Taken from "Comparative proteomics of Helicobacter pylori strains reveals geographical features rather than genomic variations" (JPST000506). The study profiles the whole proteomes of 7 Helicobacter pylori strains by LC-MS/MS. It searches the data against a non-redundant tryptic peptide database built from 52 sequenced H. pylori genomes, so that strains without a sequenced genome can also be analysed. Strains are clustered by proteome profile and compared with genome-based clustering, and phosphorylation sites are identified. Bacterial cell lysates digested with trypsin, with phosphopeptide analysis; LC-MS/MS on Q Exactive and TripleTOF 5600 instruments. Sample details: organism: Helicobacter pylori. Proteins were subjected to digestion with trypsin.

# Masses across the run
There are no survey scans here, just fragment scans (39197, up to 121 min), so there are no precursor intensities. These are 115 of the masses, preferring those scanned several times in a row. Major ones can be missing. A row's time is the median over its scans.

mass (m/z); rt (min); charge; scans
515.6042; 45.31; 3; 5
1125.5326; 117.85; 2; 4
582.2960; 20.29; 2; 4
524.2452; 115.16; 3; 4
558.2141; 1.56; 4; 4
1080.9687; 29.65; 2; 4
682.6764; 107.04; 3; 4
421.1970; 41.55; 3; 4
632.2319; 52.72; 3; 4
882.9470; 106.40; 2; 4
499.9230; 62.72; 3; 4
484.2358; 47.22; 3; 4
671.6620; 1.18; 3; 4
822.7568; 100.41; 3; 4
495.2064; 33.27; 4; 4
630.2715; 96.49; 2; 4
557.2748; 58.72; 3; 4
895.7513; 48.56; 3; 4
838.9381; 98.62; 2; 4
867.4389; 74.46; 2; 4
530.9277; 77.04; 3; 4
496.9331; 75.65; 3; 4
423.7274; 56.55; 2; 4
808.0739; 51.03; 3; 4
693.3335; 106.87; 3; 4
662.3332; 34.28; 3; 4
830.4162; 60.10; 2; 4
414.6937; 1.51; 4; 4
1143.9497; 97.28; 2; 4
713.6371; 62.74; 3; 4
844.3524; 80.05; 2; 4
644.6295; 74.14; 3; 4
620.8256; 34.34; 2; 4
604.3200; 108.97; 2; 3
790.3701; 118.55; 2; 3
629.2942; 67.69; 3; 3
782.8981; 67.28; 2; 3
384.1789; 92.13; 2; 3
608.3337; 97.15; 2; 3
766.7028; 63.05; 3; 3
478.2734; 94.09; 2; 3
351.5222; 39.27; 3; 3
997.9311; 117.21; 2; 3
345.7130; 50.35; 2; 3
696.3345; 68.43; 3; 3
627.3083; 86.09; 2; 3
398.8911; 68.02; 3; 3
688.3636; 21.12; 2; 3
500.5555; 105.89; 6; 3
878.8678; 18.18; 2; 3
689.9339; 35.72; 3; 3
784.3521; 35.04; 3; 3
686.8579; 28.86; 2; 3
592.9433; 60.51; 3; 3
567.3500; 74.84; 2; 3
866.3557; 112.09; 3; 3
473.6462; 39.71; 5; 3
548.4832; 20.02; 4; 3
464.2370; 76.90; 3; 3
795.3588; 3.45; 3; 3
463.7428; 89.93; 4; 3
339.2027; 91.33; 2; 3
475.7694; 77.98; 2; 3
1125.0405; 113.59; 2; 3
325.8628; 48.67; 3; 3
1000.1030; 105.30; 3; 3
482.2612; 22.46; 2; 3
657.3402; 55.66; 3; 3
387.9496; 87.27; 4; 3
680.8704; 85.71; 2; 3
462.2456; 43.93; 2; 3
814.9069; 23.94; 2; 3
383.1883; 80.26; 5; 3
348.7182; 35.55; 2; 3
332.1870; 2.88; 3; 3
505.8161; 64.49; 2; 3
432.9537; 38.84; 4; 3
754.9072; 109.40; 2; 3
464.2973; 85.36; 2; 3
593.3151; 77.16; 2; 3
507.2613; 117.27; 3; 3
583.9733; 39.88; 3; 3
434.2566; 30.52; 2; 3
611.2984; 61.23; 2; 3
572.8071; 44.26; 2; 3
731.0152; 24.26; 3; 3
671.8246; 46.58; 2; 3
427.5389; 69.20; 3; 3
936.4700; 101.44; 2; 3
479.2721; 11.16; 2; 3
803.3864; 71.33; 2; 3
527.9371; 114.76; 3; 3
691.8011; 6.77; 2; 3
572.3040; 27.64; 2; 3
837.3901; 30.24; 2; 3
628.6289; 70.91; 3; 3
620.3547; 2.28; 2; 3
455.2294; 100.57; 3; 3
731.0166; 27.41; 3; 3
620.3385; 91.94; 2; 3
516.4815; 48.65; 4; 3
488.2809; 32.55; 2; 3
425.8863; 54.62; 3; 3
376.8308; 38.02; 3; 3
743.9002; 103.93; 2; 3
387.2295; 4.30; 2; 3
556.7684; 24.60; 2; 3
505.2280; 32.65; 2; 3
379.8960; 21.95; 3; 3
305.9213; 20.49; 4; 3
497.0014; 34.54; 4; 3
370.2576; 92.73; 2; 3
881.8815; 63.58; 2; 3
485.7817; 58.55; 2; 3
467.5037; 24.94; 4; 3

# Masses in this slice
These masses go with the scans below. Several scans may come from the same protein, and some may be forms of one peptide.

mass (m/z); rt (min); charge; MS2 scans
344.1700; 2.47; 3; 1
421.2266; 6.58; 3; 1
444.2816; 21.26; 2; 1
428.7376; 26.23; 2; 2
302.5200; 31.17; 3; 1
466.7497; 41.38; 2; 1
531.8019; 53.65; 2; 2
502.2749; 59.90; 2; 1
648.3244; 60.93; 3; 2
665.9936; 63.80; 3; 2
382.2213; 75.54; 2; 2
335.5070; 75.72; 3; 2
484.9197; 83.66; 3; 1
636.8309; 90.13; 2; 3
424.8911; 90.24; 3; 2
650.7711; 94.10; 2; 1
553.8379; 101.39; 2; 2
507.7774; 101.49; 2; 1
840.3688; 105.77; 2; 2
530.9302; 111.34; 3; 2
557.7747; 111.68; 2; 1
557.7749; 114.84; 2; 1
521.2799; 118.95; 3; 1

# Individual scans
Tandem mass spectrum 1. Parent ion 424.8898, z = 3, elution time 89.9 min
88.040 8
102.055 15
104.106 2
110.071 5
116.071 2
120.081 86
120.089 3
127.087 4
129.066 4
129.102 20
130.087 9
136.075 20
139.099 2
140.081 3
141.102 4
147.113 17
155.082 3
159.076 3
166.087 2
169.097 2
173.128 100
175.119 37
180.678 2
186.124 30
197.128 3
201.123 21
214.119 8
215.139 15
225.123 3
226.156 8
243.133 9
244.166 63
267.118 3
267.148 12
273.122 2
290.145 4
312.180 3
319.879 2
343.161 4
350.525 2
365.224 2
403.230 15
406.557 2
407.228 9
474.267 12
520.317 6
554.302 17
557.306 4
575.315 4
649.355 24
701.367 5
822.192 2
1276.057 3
Candidates, best first:
1) NVEIGANTAIDR: 99%
What each peak is: 175.119 y1; 186.124 a2; 102.055 immonium E; 403.230 y3; 474.267 y4; 88.040 immonium D; 214.119 b2; 575.315 y5; 557.306 y5-H2O; 290.145 y2; 343.161 b3; 273.122 y2-NH3

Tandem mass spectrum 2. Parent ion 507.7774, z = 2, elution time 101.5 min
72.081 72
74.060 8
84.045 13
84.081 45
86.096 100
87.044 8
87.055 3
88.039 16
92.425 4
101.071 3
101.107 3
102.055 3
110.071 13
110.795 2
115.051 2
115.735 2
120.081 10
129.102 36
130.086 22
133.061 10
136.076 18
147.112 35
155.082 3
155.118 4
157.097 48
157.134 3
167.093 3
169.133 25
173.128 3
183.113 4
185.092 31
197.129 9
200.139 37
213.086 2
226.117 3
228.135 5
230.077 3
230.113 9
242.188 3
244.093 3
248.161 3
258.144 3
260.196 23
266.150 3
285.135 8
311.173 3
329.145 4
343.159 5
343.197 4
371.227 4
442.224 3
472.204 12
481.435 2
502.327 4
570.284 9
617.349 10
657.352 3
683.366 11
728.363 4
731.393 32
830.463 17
Candidates, best first:
1) SPVNDLEIK: 99%
What each peak is: 86.096 immonium L/I; 72.081 immonium V; 157.097 a2; 84.081 immonium K-NH3; 129.102 y1-H2O; 147.112 y1; 731.393 y6; 185.092 b2; 169.133 internal-PV-CO; 260.196 y2; 130.086 y1-NH3; 830.463 y7; 88.039 immonium D; 84.045 immonium E-H2O; 472.204 internal-NDLE; 617.349 y5; 197.129 internal-PV; 343.159 internal-NDL; 502.327 y4; 329.145 internal-VND; 371.227 y3-H2O; 266.150 b3-H2O; 311.173 internal-PVN; 87.055 immonium N; 102.055 immonium E; 230.077 internal-ND; 242.188 y2-H2O; 101.107 immonium K

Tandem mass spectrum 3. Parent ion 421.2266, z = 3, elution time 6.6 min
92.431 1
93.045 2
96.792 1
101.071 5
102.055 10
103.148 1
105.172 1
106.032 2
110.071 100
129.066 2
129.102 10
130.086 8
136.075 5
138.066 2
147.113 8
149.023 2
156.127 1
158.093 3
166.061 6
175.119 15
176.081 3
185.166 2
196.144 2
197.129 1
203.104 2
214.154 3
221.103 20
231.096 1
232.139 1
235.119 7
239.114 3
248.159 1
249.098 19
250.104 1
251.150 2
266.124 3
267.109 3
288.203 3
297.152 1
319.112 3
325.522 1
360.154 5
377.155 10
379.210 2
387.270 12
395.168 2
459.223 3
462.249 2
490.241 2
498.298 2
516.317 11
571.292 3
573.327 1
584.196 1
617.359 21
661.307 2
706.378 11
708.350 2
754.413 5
Candidates, best first:
1) EHQIHTEVLR: 99%
What each peak is: 110.071 immonium H; 617.359 y5; 249.098 b2-H2O; 175.119 y1; 387.270 y3; 516.317 y4; 377.155 b3-H2O; 102.055 a1; 101.071 immonium Q; 754.413 y6; 158.093 y1-NH3; 288.203 y2; 267.109 b2; 266.124 internal-HQ; 239.114 a2; 498.298 y4-H2O; 203.104 internal-TE-CO; 490.241 b4-H2O; 395.168 b3; 251.150 internal-IH; 379.210 internal-HQI; 231.096 internal-TE

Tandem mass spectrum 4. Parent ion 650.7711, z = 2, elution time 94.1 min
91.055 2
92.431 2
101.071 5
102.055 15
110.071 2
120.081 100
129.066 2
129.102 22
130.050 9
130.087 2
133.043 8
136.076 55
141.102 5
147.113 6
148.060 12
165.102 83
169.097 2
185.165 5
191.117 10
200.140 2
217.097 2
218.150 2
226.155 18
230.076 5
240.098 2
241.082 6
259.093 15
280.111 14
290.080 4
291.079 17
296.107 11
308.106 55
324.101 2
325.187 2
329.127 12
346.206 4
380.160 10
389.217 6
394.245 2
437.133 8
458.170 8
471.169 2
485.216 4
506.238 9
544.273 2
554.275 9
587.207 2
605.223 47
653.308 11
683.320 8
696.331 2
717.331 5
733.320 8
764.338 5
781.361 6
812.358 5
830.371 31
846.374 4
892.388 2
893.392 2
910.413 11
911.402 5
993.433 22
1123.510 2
Candidates, best first:
1) FC[Carbamidomethyl]YPKPAC[Carbamidomethyl]EE: 99%
What each peak is: 120.081 immonium F; 136.076 immonium Y; 308.106 b2; 605.223 y5; 830.371 y7; 993.433 y8; 226.155 internal-PK; 259.093 y2-H2O; 102.055 immonium E; 280.111 a2; 148.060 y1; 329.127 internal-PAC[Carbamidomethyl]; 296.107 internal-C[Carbamidomethyl]Y-CO; 130.050 y1-H2O; 554.275 internal-PKPAC[Carbamidomethyl]; 458.170 internal-PAC[Carbamidomethyl]E; 437.133 y3; 733.320 y6; 133.043 immonium C(cam); 683.320 internal-PKPAC[Carbamidomethyl]E; 389.217 internal-YPK; 812.358 y7-H2O; 141.102 internal-PA-CO; 290.080 internal-C[Carbamidomethyl]E; 471.169 b3; 587.207 y5-H2O; 394.245 internal-PKPA; 324.101 internal-C[Carbamidomethyl]Y; 169.097 internal-PA

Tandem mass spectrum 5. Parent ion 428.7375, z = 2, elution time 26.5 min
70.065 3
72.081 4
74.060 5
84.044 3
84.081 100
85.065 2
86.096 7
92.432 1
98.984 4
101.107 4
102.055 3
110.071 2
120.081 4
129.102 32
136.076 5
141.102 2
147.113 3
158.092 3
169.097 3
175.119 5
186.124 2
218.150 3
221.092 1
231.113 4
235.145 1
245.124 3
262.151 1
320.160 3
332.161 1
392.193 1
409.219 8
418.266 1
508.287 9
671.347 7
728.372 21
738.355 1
Candidates, best first:
1) KGYVFSR: 99%
What each peak is: 84.081 immonium K-NH3; 728.372 y6; 508.287 y4; 409.219 y3; 671.347 y5; 175.119 y1; 136.076 immonium Y; 72.081 immonium V; 101.107 a1; 120.081 immonium F; 320.160 internal-GYV; 169.097 b2-NH3; 245.124 y2-NH3; 158.092 y1-NH3; 186.124 b2; 262.151 y2; 392.193 y3-NH3; 332.161 b3-NH3

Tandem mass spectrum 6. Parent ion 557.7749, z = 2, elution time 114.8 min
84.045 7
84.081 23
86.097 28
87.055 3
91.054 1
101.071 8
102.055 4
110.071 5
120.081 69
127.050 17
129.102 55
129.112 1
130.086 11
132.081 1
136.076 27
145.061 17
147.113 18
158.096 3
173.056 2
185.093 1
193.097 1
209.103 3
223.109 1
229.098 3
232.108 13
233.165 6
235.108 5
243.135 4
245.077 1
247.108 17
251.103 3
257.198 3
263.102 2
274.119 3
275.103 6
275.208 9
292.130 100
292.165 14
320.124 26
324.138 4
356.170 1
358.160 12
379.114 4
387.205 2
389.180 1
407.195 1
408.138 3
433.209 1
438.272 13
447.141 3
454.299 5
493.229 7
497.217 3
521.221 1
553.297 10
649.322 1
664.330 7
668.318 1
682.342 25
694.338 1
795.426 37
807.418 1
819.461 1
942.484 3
Candidates, best first:
1) [Carbamidomethyl]-DFLEDYKK: 75%
2) D[Carbamidomethyl]FLEDYKK: 10%
The site of the modification is ambiguous.
What each peak is for the leading candidate: 292.130 a2; 120.081 immonium F; 129.102 y1-H2O; 795.426 y6; 86.097 immonium L/I; 136.076 immonium Y; 320.124 b2; 682.342 y5; 84.081 immonium K-NH3; 147.113 y1; 145.061 a1; 292.165 internal-YK; 438.272 y3; 358.160 internal-LED; 130.086 y1-NH3; 553.297 y4; 275.208 y2; 664.330 y5-H2O; 84.045 immonium E-H2O; 243.135 internal-LE; 102.055 immonium E; 257.198 y2-H2O; 408.138 internal-EDY; 173.056 b1; 245.077 internal-ED; 433.209 b3; 407.195 internal-DYK; 521.221 internal-LEDY

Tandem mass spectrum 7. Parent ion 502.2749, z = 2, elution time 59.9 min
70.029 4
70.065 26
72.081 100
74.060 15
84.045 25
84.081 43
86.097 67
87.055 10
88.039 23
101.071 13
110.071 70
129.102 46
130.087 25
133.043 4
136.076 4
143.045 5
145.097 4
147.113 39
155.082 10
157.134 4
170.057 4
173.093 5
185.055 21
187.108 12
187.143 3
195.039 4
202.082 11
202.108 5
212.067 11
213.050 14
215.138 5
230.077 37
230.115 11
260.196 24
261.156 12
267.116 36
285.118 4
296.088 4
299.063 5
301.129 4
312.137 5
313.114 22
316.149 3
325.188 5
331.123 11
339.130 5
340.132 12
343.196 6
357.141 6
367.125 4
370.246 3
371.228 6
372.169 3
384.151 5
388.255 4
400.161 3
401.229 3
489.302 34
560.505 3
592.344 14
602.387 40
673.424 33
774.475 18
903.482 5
Candidates, best first:
1) DNTALTQIK: 99%
What each peak is: 86.097 immonium L/I; 129.102 y1-H2O; 84.081 immonium K-NH3; 602.387 y5; 147.113 y1; 230.077 b2; 489.302 y4; 673.424 y6; 84.045 immonium Q-NH3; 130.087 y1-NH3; 260.196 y2; 88.039 a1; 313.114 b3-H2O; 774.475 y7; 74.060 immonium T; 213.050 b2-NH3; 101.071 immonium Q; 331.123 b3; 202.082 a2; 212.067 b2-H2O; 230.115 internal-TQ; 155.082 internal-TA-H2O; 87.055 immonium N; 371.228 y3-NH3; 343.196 internal-LTQ; 325.188 internal-LTQ-H2O; 384.151 b4-H2O; 215.138 internal-LT; 173.093 internal-TA; 145.097 internal-TA-CO; 388.255 y3; 370.246 y3-H2O; 187.143 internal-LT-CO

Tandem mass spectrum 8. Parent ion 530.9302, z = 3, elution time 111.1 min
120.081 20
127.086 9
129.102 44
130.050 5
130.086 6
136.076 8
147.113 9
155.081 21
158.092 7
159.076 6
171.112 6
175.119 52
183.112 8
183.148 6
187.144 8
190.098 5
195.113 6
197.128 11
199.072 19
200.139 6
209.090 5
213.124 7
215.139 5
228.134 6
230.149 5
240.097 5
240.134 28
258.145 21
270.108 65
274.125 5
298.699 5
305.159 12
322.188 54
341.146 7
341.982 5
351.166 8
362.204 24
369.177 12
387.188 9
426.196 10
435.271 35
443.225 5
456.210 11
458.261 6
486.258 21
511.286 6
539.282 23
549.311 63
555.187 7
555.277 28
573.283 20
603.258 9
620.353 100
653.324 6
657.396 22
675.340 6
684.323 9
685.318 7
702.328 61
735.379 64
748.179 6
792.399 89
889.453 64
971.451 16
Candidates, best first:
1) KEEVSEPGDANIFR: 99%
What each peak is: 620.353 y5; 792.399 y7; 270.108 internal-PGD; 735.379 y6; 889.453 y8; 549.311 y4; 702.328 b6; 322.188 y2; 175.119 y1; 435.271 y3; 555.277 b5-H2O; 240.134 b2-H2O; 258.145 b2; 486.258 b4; 155.081 internal-PG; 120.081 immonium F; 573.283 b5; 305.159 y2-NH3; 369.177 b3-H2O; 127.086 internal-PG-CO; 684.323 b6-H2O; 387.188 b3; 158.092 y1-NH3; 341.146 internal-PGDA; 200.139 internal-NI-CO; 458.261 a4; 228.134 internal-NI; 230.149 a2

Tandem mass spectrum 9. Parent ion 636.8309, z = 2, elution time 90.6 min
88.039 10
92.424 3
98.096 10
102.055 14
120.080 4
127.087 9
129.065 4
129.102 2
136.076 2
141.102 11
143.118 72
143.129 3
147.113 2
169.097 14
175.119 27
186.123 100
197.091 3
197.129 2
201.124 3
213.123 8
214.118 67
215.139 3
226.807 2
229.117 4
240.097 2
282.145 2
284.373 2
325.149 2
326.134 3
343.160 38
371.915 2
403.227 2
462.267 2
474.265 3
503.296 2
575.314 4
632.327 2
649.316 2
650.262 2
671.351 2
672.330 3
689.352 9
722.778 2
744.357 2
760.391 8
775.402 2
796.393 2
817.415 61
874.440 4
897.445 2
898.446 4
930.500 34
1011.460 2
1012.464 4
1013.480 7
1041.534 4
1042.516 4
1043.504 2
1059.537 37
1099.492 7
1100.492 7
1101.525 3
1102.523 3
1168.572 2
The same neutral mass as scan 1, at another charge. The peaks in common include that scan's b2, b3, y1, y3, y4 and y5.
Candidates, best first:
1) NVEIGANTAIDR: 99%
What each peak is: 186.123 a2; 214.118 b2; 817.415 y8; 343.160 b3; 1059.537 y10; 930.500 y9; 175.119 y1; 102.055 immonium E; 88.039 immonium D; 689.352 y6; 760.391 y7; 129.065 internal-GA; 229.117 internal-VE; 1042.516 y10-NH3; 575.314 y5; 1041.534 y10-H2O; 474.265 y4; 326.134 b3-NH3; 672.330 y6-NH3; 197.091 b2-NH3; 201.124 internal-VE-CO; 403.227 y3; 325.149 b3-H2O; 671.351 y6-H2O

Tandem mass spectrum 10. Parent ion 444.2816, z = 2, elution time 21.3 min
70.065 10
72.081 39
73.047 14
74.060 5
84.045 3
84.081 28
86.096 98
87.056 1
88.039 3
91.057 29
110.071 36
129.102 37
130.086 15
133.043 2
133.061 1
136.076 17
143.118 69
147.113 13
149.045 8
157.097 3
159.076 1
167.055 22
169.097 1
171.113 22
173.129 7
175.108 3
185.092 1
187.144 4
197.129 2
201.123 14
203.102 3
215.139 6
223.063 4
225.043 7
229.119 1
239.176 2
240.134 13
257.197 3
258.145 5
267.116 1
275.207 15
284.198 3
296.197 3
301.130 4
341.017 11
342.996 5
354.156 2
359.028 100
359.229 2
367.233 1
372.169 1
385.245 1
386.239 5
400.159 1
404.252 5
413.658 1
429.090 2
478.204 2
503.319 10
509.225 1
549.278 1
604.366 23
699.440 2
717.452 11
Candidates, best first:
1) GLLTVEKK: 99%
What each peak is: 86.096 immonium L/I; 143.118 a2; 72.081 immonium V; 129.102 y1-H2O; 84.081 immonium K-NH3; 604.366 y5; 171.113 b2; 275.207 y2; 130.086 y1-NH3; 201.123 internal-TV; 147.113 y1; 240.134 internal-EK-H2O; 717.452 y6; 503.319 y4; 173.129 internal-TV-CO; 215.139 internal-LT; 74.060 immonium T; 258.145 internal-EK; 404.252 y3; 386.239 y3-H2O; 187.144 internal-LT-CO; 257.197 y2-H2O; 84.045 immonium E-H2O; 284.198 b3; 197.129 internal-LT-H2O; 359.229 y6²⁺; 699.440 y6-H2O; 229.119 internal-VE; 367.233 b4-H2O; 385.245 b4

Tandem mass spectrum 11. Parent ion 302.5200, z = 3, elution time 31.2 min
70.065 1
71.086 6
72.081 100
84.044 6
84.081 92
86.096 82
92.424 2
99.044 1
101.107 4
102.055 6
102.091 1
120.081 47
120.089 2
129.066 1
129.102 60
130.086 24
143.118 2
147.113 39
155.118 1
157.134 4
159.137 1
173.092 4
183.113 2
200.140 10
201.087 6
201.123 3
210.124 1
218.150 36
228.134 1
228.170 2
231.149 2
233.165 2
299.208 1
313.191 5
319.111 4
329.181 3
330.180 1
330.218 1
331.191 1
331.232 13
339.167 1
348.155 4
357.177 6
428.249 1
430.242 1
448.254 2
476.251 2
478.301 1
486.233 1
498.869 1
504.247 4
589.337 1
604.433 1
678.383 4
Candidates, best first:
1) VKAEFLAK: 95%
What each peak is: 72.081 immonium V; 84.081 immonium K-NH3; 86.096 immonium L/I; 129.102 y1-H2O; 120.081 immonium F; 147.113 y1; 218.150 y2; 130.086 y1-NH3; 331.232 y3; 200.140 y2-H2O; 102.055 immonium E; 84.044 immonium E-H2O; 201.087 internal-AE; 678.383 y6; 101.107 immonium K; 348.155 internal-AEF; 173.092 internal-AE-CO; 201.123 y2-NH3; 329.181 internal-KAE; 476.251 internal-KAEF; 228.170 b2; 589.337 y5-H2O; 478.301 y4; 428.249 b4; 299.208 b3

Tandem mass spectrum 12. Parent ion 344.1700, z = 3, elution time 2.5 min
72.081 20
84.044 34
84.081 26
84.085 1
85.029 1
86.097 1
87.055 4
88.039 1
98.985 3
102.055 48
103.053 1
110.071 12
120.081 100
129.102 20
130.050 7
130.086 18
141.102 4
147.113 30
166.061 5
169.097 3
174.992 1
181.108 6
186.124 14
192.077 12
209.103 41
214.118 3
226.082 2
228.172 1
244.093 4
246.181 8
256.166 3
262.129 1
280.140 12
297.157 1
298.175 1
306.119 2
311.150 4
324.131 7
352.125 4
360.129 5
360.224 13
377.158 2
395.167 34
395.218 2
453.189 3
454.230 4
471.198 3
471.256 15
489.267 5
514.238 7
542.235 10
Candidates, best first:
1) AHADFENVK: 99%
What each peak is: 120.081 immonium F; 102.055 immonium E; 209.103 b2; 84.044 immonium E-H2O; 395.167 b4; 147.113 y1; 84.081 immonium K-NH3; 129.102 y1-H2O; 72.081 immonium V; 130.086 y1-NH3; 471.256 y4-H2O; 186.124 internal-NV-CO; 360.224 y3; 110.071 immonium H; 280.140 b3; 542.235 b5; 246.181 y2; 324.131 internal-HAD; 514.238 a5; 181.108 a2; 489.267 y4; 244.093 internal-EN; 87.055 immonium N; 214.118 internal-NV; 471.198 internal-HADF; 377.158 b4-H2O; 226.082 internal-EN-H2O; 228.172 y2-H2O; 262.129 b3-H2O; 88.039 immonium D

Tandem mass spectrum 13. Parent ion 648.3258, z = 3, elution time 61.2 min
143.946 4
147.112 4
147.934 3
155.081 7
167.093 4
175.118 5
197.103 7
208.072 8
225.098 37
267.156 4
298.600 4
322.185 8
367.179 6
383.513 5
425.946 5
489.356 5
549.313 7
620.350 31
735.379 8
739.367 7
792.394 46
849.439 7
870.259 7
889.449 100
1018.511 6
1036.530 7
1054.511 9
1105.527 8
Compared with scan 8, the neutral mass is about 352.19 Da heavier. The peaks in common include scan 8's y1, y2, y4, y5, y6, y7 and y8. Shifted by that mass: scan 8's b3 to 739.367 (b6 here), b6 to 1054.511 (b9 here).
Candidates, best first:
1) SHKKEEVSEPGDANIFR: 99%
What each peak is: 889.449 y8; 792.394 y7; 225.098 b2; 620.350 y5; 1054.511 b9; 1105.527 y10; 322.185 y2; 735.379 y6; 739.367 b6; 155.081 internal-PG; 197.103 a2; 549.313 y4; 175.118 y1

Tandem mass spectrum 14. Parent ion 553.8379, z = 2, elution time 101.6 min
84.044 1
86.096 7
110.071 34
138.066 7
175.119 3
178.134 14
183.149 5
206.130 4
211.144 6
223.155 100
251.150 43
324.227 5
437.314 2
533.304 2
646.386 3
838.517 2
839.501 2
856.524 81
Candidates, best first:
1) HIPIIISSAR: 90%
What each peak is: 223.155 a2; 856.524 y8; 251.150 b2; 110.071 immonium H; 86.096 immonium L/I; 211.144 internal-IP; 324.227 internal-IPI; 183.149 internal-IP-CO; 646.386 y6; 175.119 y1; 533.304 y5; 839.501 y8-NH3; 437.314 internal-IPII; 838.517 y8-H2O

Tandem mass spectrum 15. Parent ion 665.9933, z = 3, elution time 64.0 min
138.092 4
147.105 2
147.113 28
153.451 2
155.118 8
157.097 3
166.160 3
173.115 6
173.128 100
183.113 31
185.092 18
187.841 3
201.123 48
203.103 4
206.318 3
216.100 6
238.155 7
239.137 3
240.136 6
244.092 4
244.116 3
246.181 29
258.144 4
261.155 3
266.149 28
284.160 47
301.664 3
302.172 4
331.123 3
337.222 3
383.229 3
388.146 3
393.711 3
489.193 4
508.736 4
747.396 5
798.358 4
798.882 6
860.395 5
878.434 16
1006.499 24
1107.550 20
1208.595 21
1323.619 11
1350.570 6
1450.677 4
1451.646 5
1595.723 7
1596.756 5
Candidates, best first:
1) VTTVGSQDTTGAMTRDEVK: 99%
What each peak is: 173.128 a2; 201.123 b2; 284.160 b3-H2O; 183.113 b2-H2O; 246.181 y2; 147.113 y1; 1006.499 y9; 1208.595 y11; 1107.550 y10; 185.092 internal-TT-H2O; 878.434 y7; 1323.619 y12; 1595.723 y15; 216.100 internal-SQ; 240.136 internal-TVG-H2O; 747.396 y6; 798.358 y15²⁺; 244.092 internal-QD; 203.103 internal-TT; 302.172 b3; 258.144 internal-TVG; 388.146 internal-GSQD; 331.123 internal-SQD; 383.229 b4-H2O; 157.097 internal-VG

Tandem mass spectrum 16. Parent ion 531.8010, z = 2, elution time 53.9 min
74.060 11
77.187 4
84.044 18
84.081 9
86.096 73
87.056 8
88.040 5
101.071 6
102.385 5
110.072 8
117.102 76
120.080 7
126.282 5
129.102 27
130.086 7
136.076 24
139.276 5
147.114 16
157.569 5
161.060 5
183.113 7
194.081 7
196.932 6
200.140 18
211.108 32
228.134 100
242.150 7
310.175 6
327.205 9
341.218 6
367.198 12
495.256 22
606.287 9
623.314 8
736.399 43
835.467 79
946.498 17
Candidates, best first:
1) VQVLQQGYK: 99%
What each peak is: 228.134 b2; 835.467 y7; 86.096 immonium L/I; 736.399 y6; 211.108 b2-NH3; 129.102 y1-H2O; 136.076 immonium Y; 495.256 y4; 200.140 a2; 84.044 immonium Q-NH3; 946.498 y8-NH3; 147.114 y1; 367.198 y3; 327.205 b3; 606.287 y5-NH3; 84.081 immonium K-NH3; 623.314 y5; 130.086 y1-NH3; 242.150 internal-LQ; 310.175 y2; 101.071 immonium Q; 341.218 internal-QVL

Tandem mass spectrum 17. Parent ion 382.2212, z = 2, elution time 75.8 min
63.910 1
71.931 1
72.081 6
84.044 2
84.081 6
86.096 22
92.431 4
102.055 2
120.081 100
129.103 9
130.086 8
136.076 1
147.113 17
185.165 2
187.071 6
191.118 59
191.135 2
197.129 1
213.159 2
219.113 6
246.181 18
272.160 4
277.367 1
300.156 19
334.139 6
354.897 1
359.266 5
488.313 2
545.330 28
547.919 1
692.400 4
Candidates, best first:
1) AFGEIVK: 99%
What each peak is: 120.081 immonium F; 191.118 a2; 545.330 y5; 86.096 immonium L/I; 300.156 internal-GEI; 246.181 y2; 147.113 y1; 129.103 y1-H2O; 130.086 y1-NH3; 72.081 immonium V; 187.071 internal-GE; 84.081 immonium K-NH3; 219.113 b2; 334.139 internal-FGE; 359.266 y3; 692.400 y6; 185.165 internal-IV-CO; 213.159 internal-IV; 84.044 immonium E-H2O; 488.313 y4; 102.055 immonium E

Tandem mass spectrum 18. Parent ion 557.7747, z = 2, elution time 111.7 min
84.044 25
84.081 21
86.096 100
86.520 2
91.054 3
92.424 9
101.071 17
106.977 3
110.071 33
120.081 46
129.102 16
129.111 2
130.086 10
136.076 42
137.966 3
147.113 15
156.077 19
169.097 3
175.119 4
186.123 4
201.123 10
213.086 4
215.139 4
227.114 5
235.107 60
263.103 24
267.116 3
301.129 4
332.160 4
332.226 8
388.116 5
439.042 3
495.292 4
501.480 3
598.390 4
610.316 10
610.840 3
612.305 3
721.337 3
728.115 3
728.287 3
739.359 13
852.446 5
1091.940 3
Candidates, best first:
1) DFLEDYK[Carbamidomethyl]K: 90%
What each peak is: 86.096 immonium L/I; 235.107 a2; 120.081 immonium F; 136.076 immonium Y; 84.044 immonium E-H2O; 263.103 b2; 84.081 immonium K-NH3; 129.102 y1-H2O; 147.113 y1; 739.359 y5; 130.086 y1-NH3; 610.316 y4; 332.226 y2; 852.446 y6; 495.292 y3

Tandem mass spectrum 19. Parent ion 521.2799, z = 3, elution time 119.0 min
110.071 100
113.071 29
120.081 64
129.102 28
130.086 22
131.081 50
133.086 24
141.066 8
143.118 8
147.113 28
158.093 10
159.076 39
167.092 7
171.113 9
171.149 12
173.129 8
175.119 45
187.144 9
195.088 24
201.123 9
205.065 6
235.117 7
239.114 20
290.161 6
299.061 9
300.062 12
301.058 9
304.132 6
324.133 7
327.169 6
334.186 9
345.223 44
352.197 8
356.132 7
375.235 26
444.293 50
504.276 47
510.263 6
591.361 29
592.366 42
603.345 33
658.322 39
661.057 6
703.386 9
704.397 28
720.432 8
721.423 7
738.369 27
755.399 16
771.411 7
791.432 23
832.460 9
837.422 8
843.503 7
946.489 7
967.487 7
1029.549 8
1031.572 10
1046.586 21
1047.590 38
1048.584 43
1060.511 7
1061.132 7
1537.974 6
Candidates, best first:
1) M[Oxidation]DKPLGISTVETVR: 98%
What each peak is: 504.276 y4; 175.119 y1; 658.322 b6; 603.345 y5; 704.397 y6; 375.235 y3; 791.432 y7; 158.093 y1-NH3; 771.411 b7; 327.169 b3-CH4SO

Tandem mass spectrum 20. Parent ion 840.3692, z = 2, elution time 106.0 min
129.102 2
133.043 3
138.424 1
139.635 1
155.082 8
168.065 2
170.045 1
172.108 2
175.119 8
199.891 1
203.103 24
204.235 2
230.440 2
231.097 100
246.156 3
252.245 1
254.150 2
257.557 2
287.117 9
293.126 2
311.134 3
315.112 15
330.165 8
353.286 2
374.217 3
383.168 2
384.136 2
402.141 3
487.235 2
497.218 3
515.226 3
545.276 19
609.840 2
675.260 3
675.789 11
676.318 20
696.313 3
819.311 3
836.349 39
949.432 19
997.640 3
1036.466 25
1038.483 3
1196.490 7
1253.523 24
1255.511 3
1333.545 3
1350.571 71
Candidates, best first:
1) TEVPGC[Carbamidomethyl]SLC[Carbamidomethyl]MGNQAR: 99%
What each peak is: 231.097 b2; 1350.571 y12; 836.349 y7; 1036.466 y9; 203.103 a2; 1253.523 y11; 676.318 y6; 949.432 y8; 545.276 y5; 315.112 internal-PGC[Carbamidomethyl]; 675.789 y12²⁺; 175.119 y1; 155.082 internal-PG; 330.165 b3; 1196.490 y10; 246.156 y2; 133.043 immonium C(cam); 675.260 internal-PGC[Carbamidomethyl]SLC[Carbamidomethyl]; 1333.545 y12-NH3; 402.141 internal-PGC[Carbamidomethyl]S; 515.226 internal-PGC[Carbamidomethyl]SL; 374.217 y3; 254.150 internal-VPG

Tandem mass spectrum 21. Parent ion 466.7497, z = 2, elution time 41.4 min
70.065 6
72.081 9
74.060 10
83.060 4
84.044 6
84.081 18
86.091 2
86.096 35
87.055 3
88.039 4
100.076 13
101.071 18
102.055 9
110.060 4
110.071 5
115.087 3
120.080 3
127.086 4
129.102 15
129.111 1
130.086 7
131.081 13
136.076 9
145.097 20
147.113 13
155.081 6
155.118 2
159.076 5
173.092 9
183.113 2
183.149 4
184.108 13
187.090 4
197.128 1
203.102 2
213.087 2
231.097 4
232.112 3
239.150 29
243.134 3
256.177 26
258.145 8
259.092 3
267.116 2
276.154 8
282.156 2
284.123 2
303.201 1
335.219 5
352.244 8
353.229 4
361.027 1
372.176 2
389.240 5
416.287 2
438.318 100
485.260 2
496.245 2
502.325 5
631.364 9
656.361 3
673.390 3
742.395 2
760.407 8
Candidates, best first:
1) ATEELLEK: 99%
What each peak is: 86.096 immonium L/I; 145.097 a2; 84.081 immonium K-NH3; 129.102 y1-H2O; 147.113 y1; 74.060 immonium T; 631.364 y5; 173.092 b2; 102.055 immonium E; 276.154 y2; 760.407 y6; 258.145 y2-H2O; 130.086 y1-NH3; 84.044 immonium E-H2O; 155.081 b2-H2O; 502.325 y4; 389.240 y3; 372.176 internal-EEL; 284.123 b3-H2O; 485.260 internal-EELL; 742.395 y6-H2O

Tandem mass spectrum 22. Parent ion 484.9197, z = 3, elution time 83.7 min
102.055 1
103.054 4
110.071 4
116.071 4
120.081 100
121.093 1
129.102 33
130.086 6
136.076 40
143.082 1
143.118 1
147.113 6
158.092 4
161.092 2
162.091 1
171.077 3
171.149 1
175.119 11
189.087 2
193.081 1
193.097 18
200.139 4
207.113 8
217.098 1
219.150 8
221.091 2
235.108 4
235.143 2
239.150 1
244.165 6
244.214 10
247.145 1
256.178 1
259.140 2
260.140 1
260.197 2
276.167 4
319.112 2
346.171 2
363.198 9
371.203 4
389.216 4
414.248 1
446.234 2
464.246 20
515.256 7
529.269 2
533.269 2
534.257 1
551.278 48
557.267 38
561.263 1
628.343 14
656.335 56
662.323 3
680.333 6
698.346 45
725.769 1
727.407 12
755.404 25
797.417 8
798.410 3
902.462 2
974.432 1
Candidates, best first:
1) VRDN[Deamidated]AVVFSTSTR: 98%
What each peak is: 120.081 b2-NH3²⁺; 656.335 b6; 551.278 y5; 698.346 y6; 557.267 b5; 755.404 b7; 464.246 y4; 628.343 a6; 727.407 a7; 175.119 y1; 363.198 y3; 797.417 y7; 219.150 internal-VF-CO; 680.333 y6-H2O; 158.092 y1-NH3; 371.203 b3; 276.167 y2; 235.108 b4-NH3²⁺; 171.077 internal-ST-H2O; 533.269 y5-H2O; 161.092 internal-ST-CO; 346.171 y3-NH3; 259.140 y2-NH3; 189.087 internal-ST; 446.234 y4-H2O; 529.269 a5; 534.257 y5-NH3; 239.150 b2-NH3; 247.145 internal-VF; 256.178 b2

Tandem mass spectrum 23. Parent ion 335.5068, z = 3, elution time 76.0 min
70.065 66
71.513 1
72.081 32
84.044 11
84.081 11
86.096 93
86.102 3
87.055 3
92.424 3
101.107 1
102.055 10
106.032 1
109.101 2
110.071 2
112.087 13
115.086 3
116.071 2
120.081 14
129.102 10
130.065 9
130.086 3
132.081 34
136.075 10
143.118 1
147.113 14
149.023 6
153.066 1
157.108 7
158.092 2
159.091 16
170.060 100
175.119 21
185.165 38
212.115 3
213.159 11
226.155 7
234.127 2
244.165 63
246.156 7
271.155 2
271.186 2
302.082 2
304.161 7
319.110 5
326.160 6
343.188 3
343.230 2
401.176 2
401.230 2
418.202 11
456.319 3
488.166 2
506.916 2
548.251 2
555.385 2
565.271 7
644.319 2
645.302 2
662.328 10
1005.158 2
Candidates, best first:
1) WRPFNER: 99%
What each peak is: 70.065 immonium P; 175.119 y1; 159.091 immonium W; 120.081 immonium F; 112.087 immonium R-NH3; 84.044 immonium E-H2O; 418.202 y3; 662.328 y5; 102.055 immonium E; 304.161 y2; 157.108 y1-H2O; 565.271 y4; 326.160 b2-NH3; 87.055 immonium N; 343.188 b2; 644.319 y5-H2O; 158.092 y1-NH3; 548.251 y4-NH3; 401.176 y3-NH3; 645.302 y5-NH3; 401.230 internal-RPF

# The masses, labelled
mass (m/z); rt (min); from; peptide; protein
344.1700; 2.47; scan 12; AHADFENVK; a variant or close relative of grpE
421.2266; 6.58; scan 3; EHQIHTEVLR; queA
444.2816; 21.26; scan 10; GLLTVEKK; acnB
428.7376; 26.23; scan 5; KGYVFSR; arsR
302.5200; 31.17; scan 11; VKAEFLAK; acnB
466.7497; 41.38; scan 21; ATEELLEK; Glycosyltransferase family 9 protein (A0ABD7CEE0)
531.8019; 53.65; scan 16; VQVLQQGYK; grpE
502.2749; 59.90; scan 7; DNTALTQIK; queA
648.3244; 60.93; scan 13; SHKKEEVSEPGDANIFR; arsR
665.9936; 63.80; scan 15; VTTVGSQDTTGAMTRDEVK; acnB
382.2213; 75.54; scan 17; AFGEIVK; acnB
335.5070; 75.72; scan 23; WRPFNER; Glycosyltransferase family 9 protein (A0ABD7CEE0)
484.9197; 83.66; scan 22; VRDN[Deamidated]AVVFSTSTR; acnB
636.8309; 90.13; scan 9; NVEIGANTAIDR; lpxD
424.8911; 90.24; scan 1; NVEIGANTAIDR; lpxD
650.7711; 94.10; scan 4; FC[Carbamidomethyl]YPKPAC[Carbamidomethyl]EE; Chemotaxis protein CheY (A0A1A9HAR0)
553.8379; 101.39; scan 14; HIPIIISSAR; arsR
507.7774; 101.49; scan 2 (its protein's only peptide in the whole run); SPVNDLEIK; protein adenylyltransferase (A0ABD6QX11) (rests on one peptide)
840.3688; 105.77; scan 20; TEVPGC[Carbamidomethyl]SLC[Carbamidomethyl]MGNQAR; acnB
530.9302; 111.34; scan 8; KEEVSEPGDANIFR; arsR
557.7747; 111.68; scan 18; DFLEDYK[Carbamidomethyl]K; acnB
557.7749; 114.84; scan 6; [Carbamidomethyl]-DFLEDYKK (site uncertain); acnB
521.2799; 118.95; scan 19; M[Oxidation]DKPLGISTVETVR; Chemotaxis protein CheY (A0A1A9HAR0)

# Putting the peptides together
- Scans 3 and 7: 2 peptides of S-adenosylmethionine:tRNA ribosyltransferase-isomerase (queA, A0ABD4B3N5). These scans cover residues 94-102 and 230-239 of its 345 residues.
- Scans 4 and 19: 2 peptides of Chemotaxis protein CheY (AA973_01960, A0A1A9HAR0). These scans cover residues 195-208 and 214-223 of its 223 residues.
- Scans 5, 8, 13 and 14: 4 peptides of Transcriptional regulatory protein ArsR (arsR, O24973). These scans cover residues 72-81, 119-135 and 167-173 of its 225 residues.
- Scans 6, 10, 11, 15, 17, 18, 20 and 22: 7 peptides of Aconitate hydratase B (acnB, P56418). These scans cover residues 3-10, 65-72, 399-417, 552-559, 717-723 and 761-788 of its 852 residues.
- Scans 12 and 16: 2 peptides of Protein GrpE (grpE, A0AAE7DTC8) or of its close relatives.
- Scans 21 and 23: 2 peptides of Glycosyltransferase family 9 protein (HGK51_06140, A0ABD7CEE0). These scans cover residues 240-247 and 306-312 of its 352 residues.